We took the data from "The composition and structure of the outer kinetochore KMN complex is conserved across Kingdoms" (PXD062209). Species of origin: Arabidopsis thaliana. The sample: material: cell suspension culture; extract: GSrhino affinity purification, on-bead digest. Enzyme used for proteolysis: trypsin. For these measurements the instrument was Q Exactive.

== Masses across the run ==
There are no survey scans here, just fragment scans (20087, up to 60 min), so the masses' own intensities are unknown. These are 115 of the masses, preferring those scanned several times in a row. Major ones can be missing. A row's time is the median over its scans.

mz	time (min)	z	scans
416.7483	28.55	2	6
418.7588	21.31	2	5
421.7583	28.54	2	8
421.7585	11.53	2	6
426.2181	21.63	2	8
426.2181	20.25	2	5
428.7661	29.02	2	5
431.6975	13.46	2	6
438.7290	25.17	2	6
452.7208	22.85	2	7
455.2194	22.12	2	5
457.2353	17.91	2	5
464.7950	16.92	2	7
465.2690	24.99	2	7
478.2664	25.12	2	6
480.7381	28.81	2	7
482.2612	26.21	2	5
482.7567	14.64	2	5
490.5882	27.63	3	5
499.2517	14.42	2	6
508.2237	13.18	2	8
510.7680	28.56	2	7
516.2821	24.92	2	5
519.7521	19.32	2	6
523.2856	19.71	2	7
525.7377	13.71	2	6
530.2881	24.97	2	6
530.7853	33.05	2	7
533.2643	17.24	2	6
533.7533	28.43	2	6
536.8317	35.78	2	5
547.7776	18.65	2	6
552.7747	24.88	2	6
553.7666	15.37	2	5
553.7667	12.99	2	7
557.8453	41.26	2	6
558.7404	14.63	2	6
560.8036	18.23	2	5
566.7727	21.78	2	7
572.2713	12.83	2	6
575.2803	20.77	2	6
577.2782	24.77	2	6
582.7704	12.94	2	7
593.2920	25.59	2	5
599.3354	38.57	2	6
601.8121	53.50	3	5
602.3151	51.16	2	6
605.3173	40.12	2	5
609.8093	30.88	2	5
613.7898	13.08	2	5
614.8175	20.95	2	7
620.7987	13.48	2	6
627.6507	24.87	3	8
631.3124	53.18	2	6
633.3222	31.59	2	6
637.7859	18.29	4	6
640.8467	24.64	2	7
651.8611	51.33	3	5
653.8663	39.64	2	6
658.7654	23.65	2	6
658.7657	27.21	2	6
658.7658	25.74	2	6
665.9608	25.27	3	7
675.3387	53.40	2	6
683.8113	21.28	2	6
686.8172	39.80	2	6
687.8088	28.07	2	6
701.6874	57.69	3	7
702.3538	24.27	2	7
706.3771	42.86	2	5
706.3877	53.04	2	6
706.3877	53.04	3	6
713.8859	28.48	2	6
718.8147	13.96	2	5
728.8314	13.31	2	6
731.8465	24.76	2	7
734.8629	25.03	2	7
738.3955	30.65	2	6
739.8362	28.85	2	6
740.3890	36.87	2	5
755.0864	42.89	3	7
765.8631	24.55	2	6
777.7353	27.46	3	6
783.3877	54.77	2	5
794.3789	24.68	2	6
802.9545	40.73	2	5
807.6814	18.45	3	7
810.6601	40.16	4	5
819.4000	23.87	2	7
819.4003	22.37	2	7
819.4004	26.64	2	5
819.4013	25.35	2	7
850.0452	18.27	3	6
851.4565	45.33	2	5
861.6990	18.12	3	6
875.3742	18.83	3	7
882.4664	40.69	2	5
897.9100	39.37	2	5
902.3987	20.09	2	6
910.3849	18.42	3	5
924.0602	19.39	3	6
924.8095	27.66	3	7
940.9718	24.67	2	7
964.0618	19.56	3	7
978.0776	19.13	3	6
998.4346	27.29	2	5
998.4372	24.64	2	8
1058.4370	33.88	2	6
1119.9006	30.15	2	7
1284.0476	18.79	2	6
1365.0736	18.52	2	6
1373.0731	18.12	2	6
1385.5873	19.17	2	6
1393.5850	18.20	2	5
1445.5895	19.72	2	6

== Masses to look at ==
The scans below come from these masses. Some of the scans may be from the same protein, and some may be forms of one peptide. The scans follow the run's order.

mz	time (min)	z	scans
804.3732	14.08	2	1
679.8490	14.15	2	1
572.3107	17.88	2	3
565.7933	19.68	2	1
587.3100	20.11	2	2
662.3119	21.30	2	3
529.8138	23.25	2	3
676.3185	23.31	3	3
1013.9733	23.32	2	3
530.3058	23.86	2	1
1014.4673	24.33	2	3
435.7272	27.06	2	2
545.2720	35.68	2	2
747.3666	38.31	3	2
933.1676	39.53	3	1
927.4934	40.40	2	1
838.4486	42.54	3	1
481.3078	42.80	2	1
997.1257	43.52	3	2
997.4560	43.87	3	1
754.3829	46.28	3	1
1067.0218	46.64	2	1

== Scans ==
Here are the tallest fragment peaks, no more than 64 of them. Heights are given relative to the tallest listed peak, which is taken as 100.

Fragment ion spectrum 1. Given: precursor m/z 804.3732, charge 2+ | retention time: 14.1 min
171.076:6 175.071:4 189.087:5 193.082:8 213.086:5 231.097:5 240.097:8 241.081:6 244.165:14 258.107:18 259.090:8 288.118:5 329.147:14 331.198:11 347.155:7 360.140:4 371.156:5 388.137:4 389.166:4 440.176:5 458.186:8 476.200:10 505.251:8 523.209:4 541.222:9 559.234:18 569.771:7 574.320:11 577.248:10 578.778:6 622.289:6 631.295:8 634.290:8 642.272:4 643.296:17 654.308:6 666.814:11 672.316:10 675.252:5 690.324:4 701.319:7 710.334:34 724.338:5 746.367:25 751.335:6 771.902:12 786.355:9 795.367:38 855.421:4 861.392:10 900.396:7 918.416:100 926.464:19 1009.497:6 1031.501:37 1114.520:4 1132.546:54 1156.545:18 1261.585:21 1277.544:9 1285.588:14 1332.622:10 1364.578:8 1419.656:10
Call: STSAETIGDGDKDSPK, 0.99
Fragment assignments:
171.076 → b2-H2O
189.087 → b2
213.086 → internal-ET-H2O
231.097 → internal-ET
244.165 → y2
258.107 → b3-H2O
288.118 → internal-SAE
329.147 → b4-H2O
331.198 → y3
347.155 → b4
389.166 → internal-TSAE
458.186 → b5-H2O
476.200 → b5
559.234 → b6-H2O
574.320 → y5
577.248 → b6
622.289 → y12-H2O++
631.295 → y12++
666.814 → y13++
672.316 → b7-H2O
690.324 → b7
701.319 → y14-H2O++
710.334 → y14++
746.367 → y7
795.367 → prec-H2O++
861.392 → y8
900.396 → y9-H2O
918.416 → y9
1031.501 → y10
1132.546 → y11
1261.585 → y12
1277.544 → b13
1332.622 → y13
1364.578 → b14
1419.656 → y14

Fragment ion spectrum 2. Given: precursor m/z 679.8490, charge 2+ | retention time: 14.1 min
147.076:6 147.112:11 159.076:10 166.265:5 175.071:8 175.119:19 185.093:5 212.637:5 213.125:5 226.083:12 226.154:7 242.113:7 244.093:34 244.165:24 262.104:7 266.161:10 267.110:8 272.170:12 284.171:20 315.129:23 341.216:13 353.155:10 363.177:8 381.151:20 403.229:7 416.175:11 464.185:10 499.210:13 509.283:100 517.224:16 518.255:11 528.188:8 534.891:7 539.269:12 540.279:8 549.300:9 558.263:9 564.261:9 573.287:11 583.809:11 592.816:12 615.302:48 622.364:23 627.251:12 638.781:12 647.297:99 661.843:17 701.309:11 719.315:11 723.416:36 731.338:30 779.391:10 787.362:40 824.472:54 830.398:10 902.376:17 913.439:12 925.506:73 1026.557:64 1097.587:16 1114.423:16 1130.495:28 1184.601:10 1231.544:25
Call: SSSATTTTLPQHK, 0.99
Fragment assignments:
147.076 → a2
147.112 → y1
159.076 → internal-SA
175.071 → b2
244.093 → b3-H2O
262.104 → b3
266.161 → y2-H2O
284.171 → y2
315.129 → b4-H2O
363.177 → internal-PQH
416.175 → b5-H2O
509.283 → y4
517.224 → b6-H2O
549.300 → y10++
583.809 → y11-H2O++
592.816 → y11++
622.364 → y5
719.315 → b8-H2O
723.416 → y6
824.472 → y7
925.506 → y8
1026.557 → y9
1097.587 → y10

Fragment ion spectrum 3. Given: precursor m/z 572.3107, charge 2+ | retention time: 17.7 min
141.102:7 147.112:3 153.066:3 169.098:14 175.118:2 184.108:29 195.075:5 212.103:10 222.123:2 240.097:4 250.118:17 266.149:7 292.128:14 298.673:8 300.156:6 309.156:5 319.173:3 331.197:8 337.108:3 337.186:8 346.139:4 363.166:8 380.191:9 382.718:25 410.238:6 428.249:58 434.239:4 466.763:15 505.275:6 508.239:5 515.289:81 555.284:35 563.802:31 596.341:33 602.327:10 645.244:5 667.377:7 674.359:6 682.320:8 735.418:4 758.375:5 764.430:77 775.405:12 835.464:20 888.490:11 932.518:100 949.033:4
Call: NPPAPAPAPPSK, 0.99
Fragment assignments:
141.102 → internal-PA-CO
147.112 → y1
169.098 → internal-PA
184.108 → a2
195.075 → b2-NH3
212.103 → b2
266.149 → internal-PPA
292.128 → b3-NH3
298.673 → y6++
309.156 → b3
331.197 → y3
337.186 → internal-PAPA
363.166 → b4-NH3
380.191 → b4
382.718 → y8++
410.238 → y4-H2O
428.249 → y4
434.239 → internal-PPAPA
466.763 → y10++
505.275 → internal-PAPAPA
515.289 → y11++
563.802 → prec-NH3++
596.341 → y6
667.377 → y7
764.430 → y8
835.464 → y9
932.518 → y10

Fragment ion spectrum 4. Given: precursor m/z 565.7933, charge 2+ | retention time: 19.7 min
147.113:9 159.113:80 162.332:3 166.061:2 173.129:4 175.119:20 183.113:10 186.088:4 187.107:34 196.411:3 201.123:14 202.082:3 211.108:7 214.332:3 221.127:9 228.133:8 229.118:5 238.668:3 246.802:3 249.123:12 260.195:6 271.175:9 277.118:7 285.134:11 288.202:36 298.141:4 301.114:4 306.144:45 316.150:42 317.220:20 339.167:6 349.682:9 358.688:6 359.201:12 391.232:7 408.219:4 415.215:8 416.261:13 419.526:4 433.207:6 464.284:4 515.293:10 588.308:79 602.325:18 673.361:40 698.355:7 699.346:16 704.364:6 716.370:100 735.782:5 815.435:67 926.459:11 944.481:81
Call: SVEVQGDQIR, 0.99
Fragment assignments:
159.113 → a2
175.119 → y1
186.088 → internal-QG
187.107 → b2
201.123 → internal-VE-CO
211.108 → internal-VE-H2O
228.133 → internal-VQ
229.118 → internal-VE
271.175 → y2-NH3
288.202 → y2
298.141 → b3-H2O
301.114 → internal-QGD
316.150 → b3
349.682 → y6-H2O++
358.688 → y6++
408.219 → y7++
415.215 → b4
416.261 → y3
588.308 → y5
698.355 → y6-H2O
699.346 → y6-NH3
716.370 → y6
815.435 → y7
926.459 → y8-H2O
944.481 → y8

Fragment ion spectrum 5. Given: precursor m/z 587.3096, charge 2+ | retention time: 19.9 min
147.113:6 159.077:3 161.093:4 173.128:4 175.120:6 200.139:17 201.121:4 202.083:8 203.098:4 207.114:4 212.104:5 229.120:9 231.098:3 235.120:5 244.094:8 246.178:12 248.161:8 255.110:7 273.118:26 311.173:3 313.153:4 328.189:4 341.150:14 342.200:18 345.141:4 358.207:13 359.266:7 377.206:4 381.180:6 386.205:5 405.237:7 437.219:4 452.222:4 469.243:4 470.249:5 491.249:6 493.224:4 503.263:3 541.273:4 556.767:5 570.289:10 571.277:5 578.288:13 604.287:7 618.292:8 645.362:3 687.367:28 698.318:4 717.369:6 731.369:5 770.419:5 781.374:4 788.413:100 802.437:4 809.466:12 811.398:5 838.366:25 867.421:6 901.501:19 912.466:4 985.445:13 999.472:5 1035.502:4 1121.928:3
Call: ASNITVPNETK, 0.99
Fragment assignments:
147.113 → y1
159.077 → b2
202.083 → internal-SN
212.104 → internal-PN
231.098 → internal-ET
244.094 → internal-NE
248.161 → y2
255.110 → b3-H2O
273.118 → b3
311.173 → internal-VPN
341.150 → internal-PNE
345.141 → internal-NET
358.207 → a4
377.206 → y3
386.205 → b4
469.243 → b5-H2O
491.249 → y4
570.289 → y5-H2O
571.277 → y5-NH3
687.367 → y6
788.413 → y7
901.501 → y8

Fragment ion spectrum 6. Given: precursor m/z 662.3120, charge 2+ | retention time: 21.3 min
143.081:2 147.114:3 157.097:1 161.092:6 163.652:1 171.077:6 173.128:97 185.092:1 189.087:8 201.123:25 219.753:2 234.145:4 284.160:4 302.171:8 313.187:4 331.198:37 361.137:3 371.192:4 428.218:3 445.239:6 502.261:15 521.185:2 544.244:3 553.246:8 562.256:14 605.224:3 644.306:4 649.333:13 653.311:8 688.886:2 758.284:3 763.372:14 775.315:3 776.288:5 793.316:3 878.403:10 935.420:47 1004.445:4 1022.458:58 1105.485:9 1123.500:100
Call: SITSGDNFGNPSK, 0.99
Fragment assignments:
147.114 → y1
157.097 → internal-PS-CO
161.092 → internal-TS-CO
171.077 → internal-TS-H2O
173.128 → a2
185.092 → internal-PS
189.087 → internal-TS
201.123 → b2
234.145 → y2
284.160 → b3-H2O
302.171 → b3
313.187 → y3-H2O
331.198 → y3
361.137 → internal-TSGD
371.192 → b4-H2O
428.218 → b5-H2O
445.239 → y4
502.261 → y5
553.246 → y11-H2O++
562.256 → y11++
649.333 → y6
653.311 → prec-H2O++
763.372 → y7
878.403 → y8
935.420 → y9
1004.445 → y10-H2O
1022.458 → y10
1105.485 → y11-H2O
1123.500 → y11

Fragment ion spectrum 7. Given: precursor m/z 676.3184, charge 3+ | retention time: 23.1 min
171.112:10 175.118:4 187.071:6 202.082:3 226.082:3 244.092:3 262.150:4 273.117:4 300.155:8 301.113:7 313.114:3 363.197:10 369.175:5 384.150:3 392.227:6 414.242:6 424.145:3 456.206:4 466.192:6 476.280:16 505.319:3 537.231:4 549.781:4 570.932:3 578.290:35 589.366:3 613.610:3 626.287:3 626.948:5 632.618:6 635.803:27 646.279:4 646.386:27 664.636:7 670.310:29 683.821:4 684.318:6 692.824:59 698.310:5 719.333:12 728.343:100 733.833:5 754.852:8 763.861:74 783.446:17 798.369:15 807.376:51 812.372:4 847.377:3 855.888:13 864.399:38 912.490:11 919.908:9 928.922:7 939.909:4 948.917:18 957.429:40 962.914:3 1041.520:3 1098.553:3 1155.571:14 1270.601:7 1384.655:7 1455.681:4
Call: LGENSAANDGGEEHGIITSR, 0.99
Fragment assignments:
171.112 → b2
175.118 → y1
187.071 → internal-GE
202.082 → internal-NS
226.082 → internal-EN-H2O
244.092 → internal-EN
262.150 → y2
273.117 → internal-NSA
300.155 → b3
301.113 → internal-GEN
363.197 → y3
392.227 → y7++
476.280 → y4
549.781 → y10++
578.290 → y11++
589.366 → y5
635.803 → y12++
646.386 → y6
670.310 → prec-H2O+++
683.821 → y13-H2O++
684.318 → y13-NH3++
692.824 → y13++
719.333 → y14-H2O++
728.343 → y14++
754.852 → y15-H2O++
763.861 → y15++
783.446 → y7
798.369 → y16-H2O++
807.376 → y16++
855.888 → y17-NH3++
864.399 → y17++
912.490 → y8
919.908 → y18-H2O++
928.922 → y18++
948.917 → y19-NH3++
957.429 → y19++
1041.520 → y9
1098.553 → y10
1155.571 → y11
1270.601 → y12
1455.681 → y14

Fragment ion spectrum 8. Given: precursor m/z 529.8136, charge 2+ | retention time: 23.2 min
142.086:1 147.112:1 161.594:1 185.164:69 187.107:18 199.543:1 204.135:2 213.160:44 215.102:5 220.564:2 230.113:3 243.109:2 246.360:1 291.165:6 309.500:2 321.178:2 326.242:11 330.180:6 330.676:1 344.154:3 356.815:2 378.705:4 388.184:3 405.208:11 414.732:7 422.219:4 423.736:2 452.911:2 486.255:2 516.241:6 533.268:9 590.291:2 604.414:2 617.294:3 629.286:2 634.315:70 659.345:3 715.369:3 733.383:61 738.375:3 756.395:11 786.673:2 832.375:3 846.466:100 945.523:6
Call: LVIVTQNSGK, 0.99
Fragment assignments:
147.112 → y1
185.164 → a2
187.107 → y2-NH3
204.135 → y2
213.160 → b2
230.113 → internal-TQ
243.109 → internal-QN
291.165 → y3
326.242 → b3
344.154 → internal-TQN
388.184 → y4-NH3
405.208 → y4
414.732 → y8-H2O++
423.736 → y8++
516.241 → y5-NH3
533.268 → y5
617.294 → y6-NH3
634.315 → y6
715.369 → y7-H2O
733.383 → y7
846.466 → y8
945.523 → y9

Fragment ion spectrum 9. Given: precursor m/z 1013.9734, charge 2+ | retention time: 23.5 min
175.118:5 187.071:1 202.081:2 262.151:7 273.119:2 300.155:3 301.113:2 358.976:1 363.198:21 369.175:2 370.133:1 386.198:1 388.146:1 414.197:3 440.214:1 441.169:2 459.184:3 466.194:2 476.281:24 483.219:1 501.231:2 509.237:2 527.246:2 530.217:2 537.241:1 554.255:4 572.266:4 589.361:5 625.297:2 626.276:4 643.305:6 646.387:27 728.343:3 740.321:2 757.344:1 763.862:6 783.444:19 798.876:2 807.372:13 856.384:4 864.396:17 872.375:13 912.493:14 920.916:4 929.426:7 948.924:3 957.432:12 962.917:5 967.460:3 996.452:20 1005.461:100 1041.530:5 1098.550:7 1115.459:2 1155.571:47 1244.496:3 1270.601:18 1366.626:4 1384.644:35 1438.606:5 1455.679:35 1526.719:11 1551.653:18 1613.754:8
Same neutral mass as scan 7, in a different charge state and at about the same time. The peaks in common include that scan's y11, y12, y14, y14++, y15++, y16++, y17++ and y19++.
Call: LGENSAANDGGEEHGIITSR, 0.99
Fragment assignments:
175.118 → y1
187.071 → internal-GE
202.081 → internal-NS
262.151 → y2
273.119 → internal-NSA
300.155 → b3
301.113 → internal-GEN
363.198 → y3
388.146 → internal-GENS
414.197 → b4
476.281 → y4
483.219 → b5-H2O
501.231 → b5
554.255 → b6-H2O
572.266 → b6
589.361 → y5
625.297 → b7-H2O
626.276 → b7-NH3
643.305 → b7
646.387 → y6
728.343 → y14++
740.321 → b8-NH3
757.344 → b8
763.862 → y15++
783.444 → y7
807.372 → y16++
864.396 → y17++
872.375 → b9
912.493 → y8
948.924 → y19-NH3++
957.432 → y19++
1005.461 → prec-NH3++
1041.530 → y9
1098.550 → y10
1115.459 → b12
1155.571 → y11
1244.496 → b13
1270.601 → y12
1366.626 → y13-H2O
1384.644 → y13
1455.679 → y14
1526.719 → y15
1551.653 → b16
1613.754 → y16

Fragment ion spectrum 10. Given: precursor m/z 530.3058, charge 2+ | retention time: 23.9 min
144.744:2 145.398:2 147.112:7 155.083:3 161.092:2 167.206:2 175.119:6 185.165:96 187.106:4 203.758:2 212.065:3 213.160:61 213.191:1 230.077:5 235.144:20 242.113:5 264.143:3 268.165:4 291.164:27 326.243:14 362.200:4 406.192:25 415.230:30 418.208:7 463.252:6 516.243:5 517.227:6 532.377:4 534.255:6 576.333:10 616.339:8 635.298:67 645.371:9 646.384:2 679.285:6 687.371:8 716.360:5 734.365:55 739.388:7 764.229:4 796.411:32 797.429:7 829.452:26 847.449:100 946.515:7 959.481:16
Against scan 8, this peptide measures about 0.98 Da heavier. The peaks in common include scan 8's b2, b3, y1 and y3. Shifted by that mass: scan 8's y4 to 406.192, y5 to 534.255, y6 to 635.298, y7 to 734.365, y8 to 847.449.
Call: LVIVTQN(deam)SGK, 0.99
Fragment assignments:
147.112 → y1
185.165 → a2
187.106 → y2-NH3
213.160 → b2
291.164 → y3
326.243 → b3
406.192 → y4
516.243 → y5-H2O
517.227 → y5-NH3
534.255 → y5
635.298 → y6
716.360 → y7-H2O
734.365 → y7
847.449 → y8
946.515 → y9

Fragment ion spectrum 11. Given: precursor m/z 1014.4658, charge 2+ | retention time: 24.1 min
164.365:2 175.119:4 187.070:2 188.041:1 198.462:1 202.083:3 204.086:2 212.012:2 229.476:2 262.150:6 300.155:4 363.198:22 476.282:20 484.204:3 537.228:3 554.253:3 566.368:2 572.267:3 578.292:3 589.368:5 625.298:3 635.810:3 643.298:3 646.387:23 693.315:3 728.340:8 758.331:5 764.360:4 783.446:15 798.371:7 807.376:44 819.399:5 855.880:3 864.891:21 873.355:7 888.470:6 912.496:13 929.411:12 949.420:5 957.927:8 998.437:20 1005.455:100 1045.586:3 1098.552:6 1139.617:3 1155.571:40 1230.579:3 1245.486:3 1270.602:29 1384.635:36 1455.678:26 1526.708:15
Relative to scan 7, the neutral mass is about 0.98 Da heavier. Recurring here: that scan's y10, y11, y11++, y12, y12++, y14, y14++ and y16++. Moved by the same mass, divided by the ion's charge: that scan's y17++ to 864.891, y18++ to 929.411, y19++ to 957.927.
Call: LGEN(deam)SAANDGGEEHGIITSR, 0.60; else LGENSAAN(deam)DGGEEHGIITSR, 0.35
The site of the modification is ambiguous.
Fragment assignments (top candidate):
175.119 → y1
187.070 → internal-GE
262.150 → y2
300.155 → b3
363.198 → y3
476.282 → y4
484.204 → b5-H2O
578.292 → y11++
589.368 → y5
635.810 → y12++
646.387 → y6
728.340 → y14++
758.331 → b8
783.446 → y7
798.371 → y16-H2O++
807.376 → y16++
855.880 → y17-H2O++
864.891 → y17++
873.355 → b9
912.496 → y8
929.411 → y18++
949.420 → y19-NH3++
957.927 → y19++
1005.455 → prec-H2O++
1098.552 → y10
1155.571 → y11
1245.486 → b13
1270.602 → y12
1384.635 → y13
1455.678 → y14
1526.708 → y15

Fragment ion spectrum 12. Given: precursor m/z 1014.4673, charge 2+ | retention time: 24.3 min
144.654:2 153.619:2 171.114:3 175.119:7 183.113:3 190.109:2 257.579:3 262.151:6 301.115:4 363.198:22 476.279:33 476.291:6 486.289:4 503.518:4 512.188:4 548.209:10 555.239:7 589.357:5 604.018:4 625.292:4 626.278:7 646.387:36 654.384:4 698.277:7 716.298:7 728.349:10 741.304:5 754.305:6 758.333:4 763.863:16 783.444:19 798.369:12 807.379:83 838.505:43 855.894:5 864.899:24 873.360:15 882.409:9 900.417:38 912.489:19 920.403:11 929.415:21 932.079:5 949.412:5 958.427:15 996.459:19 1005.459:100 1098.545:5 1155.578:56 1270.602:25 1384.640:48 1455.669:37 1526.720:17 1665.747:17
Compared with scan 7, the neutral mass is about 0.99 Da heavier. Shared peaks include that scan's y8, y10, y11, y12, y14, y14++, y15++ and y16++. Moved by the same mass, divided by the ion's charge: scan 7's y17++ to 864.899, y18++ to 929.415.
Call: LGEN(deam)SAANDGGEEHGIITSR, 0.99
Fragment assignments:
171.114 → b2
175.119 → y1
262.151 → y2
301.115 → internal-AND
363.198 → y3
476.279 → y4
555.239 → b6-H2O
589.357 → y5
626.278 → b7-H2O
646.387 → y6
728.349 → y14++
741.304 → b8-NH3
758.333 → b8
763.863 → y15++
783.444 → y7
798.369 → y16-H2O++
807.379 → y16++
855.894 → y17-H2O++
864.899 → y17++
873.360 → b9
912.489 → y8
920.403 → y18-H2O++
929.415 → y18++
949.412 → y19-NH3++
1005.459 → prec-H2O++
1098.545 → y10
1155.578 → y11
1270.602 → y12
1384.640 → y13
1455.669 → y14
1526.720 → y15
1665.747 → b17

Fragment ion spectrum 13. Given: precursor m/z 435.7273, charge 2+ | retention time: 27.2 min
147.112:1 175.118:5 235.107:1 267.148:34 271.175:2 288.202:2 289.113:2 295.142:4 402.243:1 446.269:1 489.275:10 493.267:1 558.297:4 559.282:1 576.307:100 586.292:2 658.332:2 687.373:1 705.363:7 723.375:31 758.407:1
Call: FFSSNIR, 0.99
Fragment assignments:
175.118 → y1
235.107 → internal-FS
267.148 → a2
271.175 → y2-NH3
288.202 → y2
289.113 → internal-SSN
295.142 → b2
402.243 → y3
489.275 → y4
558.297 → y5-H2O
559.282 → y5-NH3
576.307 → y5
705.363 → y6-H2O
723.375 → y6

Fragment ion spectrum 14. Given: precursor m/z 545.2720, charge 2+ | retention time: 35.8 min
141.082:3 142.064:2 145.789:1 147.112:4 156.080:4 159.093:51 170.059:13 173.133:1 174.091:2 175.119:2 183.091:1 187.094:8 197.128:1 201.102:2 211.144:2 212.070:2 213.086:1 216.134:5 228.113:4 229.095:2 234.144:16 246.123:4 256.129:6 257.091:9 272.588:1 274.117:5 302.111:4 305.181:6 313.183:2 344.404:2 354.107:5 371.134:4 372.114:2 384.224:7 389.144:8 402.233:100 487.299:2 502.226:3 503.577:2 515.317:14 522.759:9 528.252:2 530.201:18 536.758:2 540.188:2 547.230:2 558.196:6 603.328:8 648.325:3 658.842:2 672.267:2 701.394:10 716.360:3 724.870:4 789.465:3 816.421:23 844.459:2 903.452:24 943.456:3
Call: WSDWIPASK, 0.99
Fragment assignments:
147.112 → y1
159.093 → imm W
211.144 → internal-IP
216.134 → y2-H2O
234.144 → y2
246.123 → a2
256.129 → internal-PAS
274.117 → b2
302.111 → internal-DW
305.181 → y3
371.134 → b3-H2O
384.224 → y4-H2O
389.144 → b3
402.233 → y4
502.226 → internal-SDWI
515.317 → y5
536.758 → prec-NH3++
701.394 → y6
816.421 → y7
903.452 → y8

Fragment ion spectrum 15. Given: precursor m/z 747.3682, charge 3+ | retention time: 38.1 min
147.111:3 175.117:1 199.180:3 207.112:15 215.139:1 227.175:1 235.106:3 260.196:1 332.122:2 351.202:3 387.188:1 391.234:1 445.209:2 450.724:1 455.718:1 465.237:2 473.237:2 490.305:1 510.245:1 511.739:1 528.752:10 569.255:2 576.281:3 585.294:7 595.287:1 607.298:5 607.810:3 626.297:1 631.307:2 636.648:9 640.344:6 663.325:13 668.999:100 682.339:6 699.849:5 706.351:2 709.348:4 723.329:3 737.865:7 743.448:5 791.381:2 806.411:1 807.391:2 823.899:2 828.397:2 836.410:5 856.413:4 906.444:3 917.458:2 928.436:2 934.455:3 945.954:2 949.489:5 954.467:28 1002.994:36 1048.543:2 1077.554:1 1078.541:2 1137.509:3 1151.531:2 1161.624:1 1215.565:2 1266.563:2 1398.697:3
Call: SFPPFQHPSHQLLEENGFK isolated at M+1, 0.99
Fragment assignments:
147.111 → y1
207.112 → a2
235.106 → b2
351.202 → y3
465.237 → y4
510.245 → internal-PFQH
576.281 → b5
607.298 → internal-PPFQH
607.810 → y10++
636.648 → y16+++
668.999 → y17+++
699.849 → y12++
723.329 → y6
823.899 → y14-NH3++
836.410 → y7
945.954 → y16-NH3++
949.489 → y8
954.467 → y16++
1002.994 → y17++
1077.554 → y9
1398.697 → y12

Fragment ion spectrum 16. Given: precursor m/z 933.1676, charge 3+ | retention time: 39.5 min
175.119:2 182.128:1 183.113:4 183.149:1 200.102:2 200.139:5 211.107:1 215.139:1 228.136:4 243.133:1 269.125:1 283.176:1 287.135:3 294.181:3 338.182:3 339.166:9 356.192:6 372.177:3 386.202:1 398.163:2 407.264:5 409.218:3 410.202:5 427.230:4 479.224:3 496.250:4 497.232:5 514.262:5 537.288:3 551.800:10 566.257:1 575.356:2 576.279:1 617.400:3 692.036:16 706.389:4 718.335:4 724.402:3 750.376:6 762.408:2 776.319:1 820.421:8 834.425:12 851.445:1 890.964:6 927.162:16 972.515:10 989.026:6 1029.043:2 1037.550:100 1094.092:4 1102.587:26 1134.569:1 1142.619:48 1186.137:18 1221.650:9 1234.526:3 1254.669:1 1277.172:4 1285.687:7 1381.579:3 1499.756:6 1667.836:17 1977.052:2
Call: QVQASPLPPVLPAPQGDPGKPWPHQR, 0.99
Fragment assignments:
175.119 → y1
200.102 → internal-QA
200.139 → a2
211.107 → b2-NH3
228.136 → b2
269.125 → internal-QAS-H2O
283.176 → internal-PGK
287.135 → internal-QAS
294.181 → internal-PPV
338.182 → b3-H2O
339.166 → b3-NH3
356.192 → b3
386.202 → internal-VQAS
407.264 → internal-LPPV
409.218 → b4-H2O
410.202 → b4-NH3
427.230 → b4
496.250 → b5-H2O
497.232 → b5-NH3
514.262 → b5
537.288 → y4
551.800 → y9++
566.257 → internal-PAPQGD
575.356 → internal-PPVLPA
617.400 → internal-PLPPVL
706.389 → b7-H2O
724.402 → b7
750.376 → y13++
820.421 → y6
834.425 → y15++
890.964 → y16++
927.162 → prec-H2O+++
989.026 → y18++
1037.550 → y19++
1094.092 → y20++
1102.587 → y9
1142.619 → y21++
1186.137 → y22++
1221.650 → y23++
1277.172 → y24-NH3++
1285.687 → y24++
1499.756 → y13
1667.836 → y15
1977.052 → y18

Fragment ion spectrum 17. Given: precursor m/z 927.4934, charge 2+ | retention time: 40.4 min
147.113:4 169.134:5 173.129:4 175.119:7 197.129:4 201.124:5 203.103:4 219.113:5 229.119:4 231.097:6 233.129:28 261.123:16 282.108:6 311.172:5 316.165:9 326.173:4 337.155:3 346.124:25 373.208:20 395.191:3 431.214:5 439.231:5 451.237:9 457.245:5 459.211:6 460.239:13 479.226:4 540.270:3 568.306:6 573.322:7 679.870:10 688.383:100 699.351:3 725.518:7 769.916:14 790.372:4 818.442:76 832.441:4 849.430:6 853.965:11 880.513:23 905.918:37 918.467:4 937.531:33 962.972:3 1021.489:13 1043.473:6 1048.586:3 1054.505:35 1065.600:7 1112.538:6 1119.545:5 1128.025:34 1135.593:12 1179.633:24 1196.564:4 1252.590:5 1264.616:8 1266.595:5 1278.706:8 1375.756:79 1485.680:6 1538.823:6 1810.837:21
Call: FAPYPVNQGPPILSPEK, 0.99
Fragment assignments:
147.113 → y1
169.134 → internal-PV-CO
173.129 → internal-LS-CO
197.129 → internal-PV
201.124 → internal-LS
219.113 → b2
233.129 → internal-PY-CO
261.123 → internal-PY
311.172 → internal-PVN
316.165 → b3
373.208 → y3
439.231 → internal-PVNQ
451.237 → a4
457.245 → internal-PYPV
460.239 → y4
479.226 → b4
573.322 → y5
679.870 → y13-NH3++
688.383 → y13++
699.351 → internal-PYPVNQ
769.916 → y14++
818.442 → y15++
853.965 → y16++
880.513 → y8
937.531 → y9
1054.505 → b10-NH3
1065.600 → y10
1179.633 → y11
1278.706 → y12
1375.756 → y13
1538.823 → y14

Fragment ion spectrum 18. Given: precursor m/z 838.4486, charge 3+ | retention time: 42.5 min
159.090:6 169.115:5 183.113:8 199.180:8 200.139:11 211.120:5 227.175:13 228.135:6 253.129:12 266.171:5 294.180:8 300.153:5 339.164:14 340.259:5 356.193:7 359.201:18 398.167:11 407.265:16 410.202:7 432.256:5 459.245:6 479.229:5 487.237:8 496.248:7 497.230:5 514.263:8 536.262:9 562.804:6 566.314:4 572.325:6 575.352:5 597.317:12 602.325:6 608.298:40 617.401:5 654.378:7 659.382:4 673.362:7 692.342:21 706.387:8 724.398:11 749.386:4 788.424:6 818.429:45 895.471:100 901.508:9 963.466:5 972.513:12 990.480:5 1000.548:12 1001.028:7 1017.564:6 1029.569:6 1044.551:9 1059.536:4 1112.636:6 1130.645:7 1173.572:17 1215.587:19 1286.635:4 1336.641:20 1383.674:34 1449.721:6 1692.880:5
Compared with scan 16, this peptide measures about 284.16 Da lighter. Recurring here: that scan's b2, b3, b5 and b7. Shifted by that mass, divided by the ion's charge: scan 16's y4 to 253.129 (y2 here), y6 to 536.262 (y4 here), y9 to 818.429 (y7 here), y13 to 1215.587 (y11 here), y13++ to 608.298 (y11++ here).
Call: QVQASPLPPVLPAPQGDPGKPWPH, 0.99
Fragment assignments:
159.090 → imm W
200.139 → a2
228.135 → b2
253.129 → y2
294.180 → internal-PPV
339.164 → b3-NH3
356.193 → b3
398.167 → internal-PQGD
407.265 → internal-LPPV
410.202 → b4-NH3
496.248 → b5-H2O
497.230 → b5-NH3
514.263 → b5
536.262 → y4
575.352 → internal-PPVLPA
608.298 → y11++
617.401 → internal-PLPPVL
692.342 → y13++
706.387 → b7-H2O
724.398 → b7
818.429 → y7
895.471 → y17++
990.480 → y9
1000.548 → y19++
1017.564 → b10
1112.636 → b11-H2O
1130.645 → b11
1215.587 → y11
1286.635 → y12
1383.674 → y13
1692.880 → y16

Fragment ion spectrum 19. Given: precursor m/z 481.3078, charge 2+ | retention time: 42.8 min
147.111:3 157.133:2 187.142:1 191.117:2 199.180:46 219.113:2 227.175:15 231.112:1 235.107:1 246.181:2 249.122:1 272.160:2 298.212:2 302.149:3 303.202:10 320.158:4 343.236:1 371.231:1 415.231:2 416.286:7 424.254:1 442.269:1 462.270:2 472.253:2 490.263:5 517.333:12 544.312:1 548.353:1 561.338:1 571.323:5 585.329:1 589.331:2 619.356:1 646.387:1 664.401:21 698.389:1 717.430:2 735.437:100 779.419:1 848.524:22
Call: LLAFTLGVK, 0.99
Fragment assignments:
147.111 → y1
191.117 → internal-AF-CO
199.180 → a2
219.113 → internal-AF
227.175 → b2
231.112 → internal-FT-H2O
246.181 → y2
249.122 → internal-FT
272.160 → internal-TLG
298.212 → b3
302.149 → internal-AFT-H2O
303.202 → y3
320.158 → internal-AFT
371.231 → internal-TLGV
416.286 → y4
517.333 → y5
646.387 → y6-H2O
664.401 → y6
717.430 → y7-H2O
735.437 → y7
848.524 → y8

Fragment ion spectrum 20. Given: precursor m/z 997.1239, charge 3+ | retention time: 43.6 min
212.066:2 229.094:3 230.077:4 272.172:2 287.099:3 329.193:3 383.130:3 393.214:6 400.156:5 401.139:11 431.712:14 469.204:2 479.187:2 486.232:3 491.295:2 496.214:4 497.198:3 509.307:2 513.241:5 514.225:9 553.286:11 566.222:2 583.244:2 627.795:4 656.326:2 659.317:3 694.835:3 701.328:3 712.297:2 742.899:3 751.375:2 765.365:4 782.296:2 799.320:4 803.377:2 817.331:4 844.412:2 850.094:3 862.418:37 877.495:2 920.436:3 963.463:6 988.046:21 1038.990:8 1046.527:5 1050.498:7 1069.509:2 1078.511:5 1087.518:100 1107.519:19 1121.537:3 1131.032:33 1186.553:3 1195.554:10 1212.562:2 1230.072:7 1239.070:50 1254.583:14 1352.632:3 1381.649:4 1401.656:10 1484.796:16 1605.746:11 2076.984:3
Call: NNGNISESPPSSSIGFFFGSTPPDSHGPR, 0.99
Fragment assignments:
212.066 → b2-NH3
229.094 → b2
272.172 → y2
329.193 → y3
383.130 → b4-NH3
400.156 → b4
431.712 → y8++
496.214 → b5-NH3
513.241 → b5
553.286 → y5
583.244 → b6-NH3
627.795 → y12++
701.328 → y13++
712.297 → b7-NH3
765.365 → y7
799.320 → b8-NH3
803.377 → y15++
844.412 → y8-H2O
862.418 → y8
963.463 → y9
1038.990 → y20++
1050.498 → y10
1078.511 → y21-H2O++
1087.518 → y21++
1107.519 → y11
1131.032 → y22++
1186.553 → y23-H2O++
1195.554 → y23++
1230.072 → y24-H2O++
1239.070 → y24++
1254.583 → y12
1352.632 → y26++
1401.656 → y13
1605.746 → y15
2076.984 → y20

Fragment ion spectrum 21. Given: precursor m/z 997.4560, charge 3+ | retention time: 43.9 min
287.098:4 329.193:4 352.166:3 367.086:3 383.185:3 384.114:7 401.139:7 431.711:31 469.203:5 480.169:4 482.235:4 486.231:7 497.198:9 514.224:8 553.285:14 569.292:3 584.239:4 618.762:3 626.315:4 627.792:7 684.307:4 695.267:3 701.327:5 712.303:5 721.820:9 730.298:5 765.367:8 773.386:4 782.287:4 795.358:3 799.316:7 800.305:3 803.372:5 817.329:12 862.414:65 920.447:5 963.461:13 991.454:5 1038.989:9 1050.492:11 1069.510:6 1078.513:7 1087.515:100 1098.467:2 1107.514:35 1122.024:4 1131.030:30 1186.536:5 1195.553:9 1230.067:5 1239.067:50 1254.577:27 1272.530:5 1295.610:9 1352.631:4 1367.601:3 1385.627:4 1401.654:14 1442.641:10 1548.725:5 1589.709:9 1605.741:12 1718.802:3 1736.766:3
Relative to scan 20, the neutral mass is about 1.00 Da heavier. Shared peaks include that scan's y15, y15++, y20++, y21++, y22++, y23++, y24++ and y26++. Shifted by that mass: that scan's b5 to 514.224.
Call: NN(deam)GNISESPPSSSIGFFFGSTPPDSHGPR, 0.85; else N(deam)NGNISESPPSSSIGFFFGSTPPDSHGPR, 0.15
The site of the modification is ambiguous.
Fragment assignments (top candidate):
287.098 → b3
329.193 → y3
352.166 → internal-GFF
383.185 → y7++
384.114 → b4-NH3
401.139 → b4
431.711 → y8++
482.235 → y9++
486.231 → a5
497.198 → b5-NH3
514.224 → b5
553.285 → y5
569.292 → internal-PPSSSI
627.792 → y12++
701.327 → y13++
730.298 → b7
765.367 → y7
799.316 → b8-H2O
800.305 → b8-NH3
803.372 → y15++
817.329 → b8
862.414 → y8
963.461 → y9
991.454 → prec-H2O+++
1038.989 → y20++
1050.492 → y10
1078.513 → y21-H2O++
1087.515 → y21++
1098.467 → b11
1107.514 → y11
1122.024 → y22-H2O++
1131.030 → y22++
1195.553 → y23++
1230.067 → y24-H2O++
1239.067 → y24++
1254.577 → y12
1272.530 → b13
1295.610 → y25++
1352.631 → y26++
1367.601 → b14-H2O
1401.654 → y13
1442.641 → b15
1548.725 → y14
1589.709 → b16
1605.741 → y15
1736.766 → b17

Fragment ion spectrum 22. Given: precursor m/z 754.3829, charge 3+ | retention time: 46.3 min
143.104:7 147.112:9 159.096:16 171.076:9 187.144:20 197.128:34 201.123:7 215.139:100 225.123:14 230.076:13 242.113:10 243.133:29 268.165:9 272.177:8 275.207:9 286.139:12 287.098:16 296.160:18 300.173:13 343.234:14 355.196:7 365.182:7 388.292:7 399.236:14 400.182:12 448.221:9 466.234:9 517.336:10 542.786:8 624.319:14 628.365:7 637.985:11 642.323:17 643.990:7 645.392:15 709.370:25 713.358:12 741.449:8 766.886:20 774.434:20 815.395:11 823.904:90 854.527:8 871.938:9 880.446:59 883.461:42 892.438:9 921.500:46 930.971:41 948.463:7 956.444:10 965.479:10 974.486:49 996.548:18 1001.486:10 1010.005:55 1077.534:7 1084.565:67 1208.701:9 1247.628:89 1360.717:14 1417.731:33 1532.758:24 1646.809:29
Call: ELASTINDGLYYFEQELKK, 0.99
Fragment assignments:
147.112 → y1
215.139 → a2
225.123 → b2-H2O
230.076 → internal-ND
243.133 → b2
275.207 → y2
286.139 → internal-DGL
287.098 → internal-NDG
296.160 → b3-H2O
388.292 → y3
400.182 → internal-INDG
517.336 → y4
542.786 → y8++
624.319 → y9++
628.365 → y5-NH3
645.392 → y5
709.370 → y11++
766.886 → y12++
774.434 → y6
815.395 → y13-NH3++
823.904 → y13++
871.938 → y14-NH3++
880.446 → y14++
921.500 → y7
930.971 → y15++
965.479 → y16-H2O++
974.486 → y16++
1001.486 → y17-NH3++
1010.005 → y17++
1084.565 → y8
1247.628 → y9
1360.717 → y10
1417.731 → y11
1532.758 → y12
1646.809 → y13
Looks chimeric with: WLVLIGIAPGSPER [z=2] - b3 399.236, y6 642.323, y7 713.358, y9 883.461, y10 996.548, y12 1208.701

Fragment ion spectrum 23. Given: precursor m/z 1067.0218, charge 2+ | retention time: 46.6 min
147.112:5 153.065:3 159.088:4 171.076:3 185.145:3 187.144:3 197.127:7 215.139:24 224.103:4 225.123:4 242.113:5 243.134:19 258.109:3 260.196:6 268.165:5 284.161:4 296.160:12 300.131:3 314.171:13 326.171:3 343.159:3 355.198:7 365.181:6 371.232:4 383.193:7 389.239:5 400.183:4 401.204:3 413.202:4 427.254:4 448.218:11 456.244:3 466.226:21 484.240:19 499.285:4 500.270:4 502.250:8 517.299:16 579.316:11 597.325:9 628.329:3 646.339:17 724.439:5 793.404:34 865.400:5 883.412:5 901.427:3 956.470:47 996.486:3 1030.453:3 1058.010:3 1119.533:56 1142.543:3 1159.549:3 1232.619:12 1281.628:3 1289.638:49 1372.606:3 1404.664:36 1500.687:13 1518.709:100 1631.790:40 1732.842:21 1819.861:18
Relative to scan 22, this peptide measures about 128.10 Da lighter. The peaks in common include that scan's b2 and y1. Moved by the same mass: scan 22's y3 to 260.196 (y2 here), y4 to 389.239 (y3 here), y5 to 517.299 (y4 here), y6 to 646.339 (y5 here), y7 to 793.404 (y6 here).
Call: ELASTINDGLYYFEQELK, 0.99
Fragment assignments:
147.112 → y1
215.139 → a2
225.123 → b2-H2O
243.134 → b2
258.109 → internal-EQ
260.196 → y2
296.160 → b3-H2O
314.171 → b3
343.159 → internal-IND
371.232 → y3-H2O
383.193 → b4-H2O
389.239 → y3
400.183 → internal-INDG
401.204 → b4
484.240 → b5-H2O
499.285 → y4-H2O
500.270 → y4-NH3
502.250 → b5
517.299 → y4
597.325 → b6-H2O
628.329 → y5-H2O
646.339 → y5
793.404 → y6
883.412 → b9-H2O
901.427 → b9
956.470 → y7
1058.010 → prec-H2O++
1119.533 → y8
1232.619 → y9
1289.638 → y10
1404.664 → y11
1500.687 → y12-H2O
1518.709 → y12
1631.790 → y13
1732.842 → y14
1819.861 → y15

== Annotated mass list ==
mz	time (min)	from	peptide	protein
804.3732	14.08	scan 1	STSAETIGDGDKDSPK	LARP1A
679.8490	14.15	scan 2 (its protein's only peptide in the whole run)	SSSATTTTLPQHK	PUB41 (rests on one peptide)
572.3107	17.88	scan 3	NPPAPAPAPPSK	LARP1A
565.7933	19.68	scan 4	SVEVQGDQIR	LARP1A
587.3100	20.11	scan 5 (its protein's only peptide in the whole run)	ASNITVPNETK	GIP1L (rests on one peptide)
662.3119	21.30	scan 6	SITSGDNFGNPSK	LARP1A
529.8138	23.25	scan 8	LVIVTQNSGK	LARP1A
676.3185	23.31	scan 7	LGENSAANDGGEEHGIITSR	LARP1A
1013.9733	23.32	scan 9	LGENSAANDGGEEHGIITSR	LARP1A
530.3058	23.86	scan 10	LVIVTQN(deam)SGK	LARP1A
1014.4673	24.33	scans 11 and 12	LGEN(deam)SAANDGGEEHGIITSR	LARP1A
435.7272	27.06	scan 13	FFSSNIR	LARP1A
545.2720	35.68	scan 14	WSDWIPASK	LARP1A
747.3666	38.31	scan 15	SFPPFQHPSHQLLEENGFK isolated at M+1	LARP1A
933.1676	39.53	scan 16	QVQASPLPPVLPAPQGDPGKPWPHQR	LARP1A
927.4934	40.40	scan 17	FAPYPVNQGPPILSPEK	LARP1A
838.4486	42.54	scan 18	QVQASPLPPVLPAPQGDPGKPWPH	LARP1A
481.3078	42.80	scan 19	LLAFTLGVK	A1
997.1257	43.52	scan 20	NNGNISESPPSSSIGFFFGSTPPDSHGPR	LARP1A
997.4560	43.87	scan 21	NN(deam)GNISESPPSSSIGFFFGSTPPDSHGPR (site uncertain)	LARP1A
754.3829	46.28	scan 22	ELASTINDGLYYFEQELKK	LARP1A
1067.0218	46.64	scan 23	ELASTINDGLYYFEQELK	LARP1A

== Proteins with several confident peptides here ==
- Scans 1, 3, 4, 6, 7, 8, 9, 10, 11, 12, 13, 14, 15, 16, 17, 18, 20, 21, 22 and 23: 15 peptides of La-related protein 1A (LARP1A, Q940X9). These scans cover residues 62-73, 175-200, 259-275, 341-350, 355-363, 365-393, 483-492, 509-527, 556-575, 593-628 and 653-671 of its 826 residues.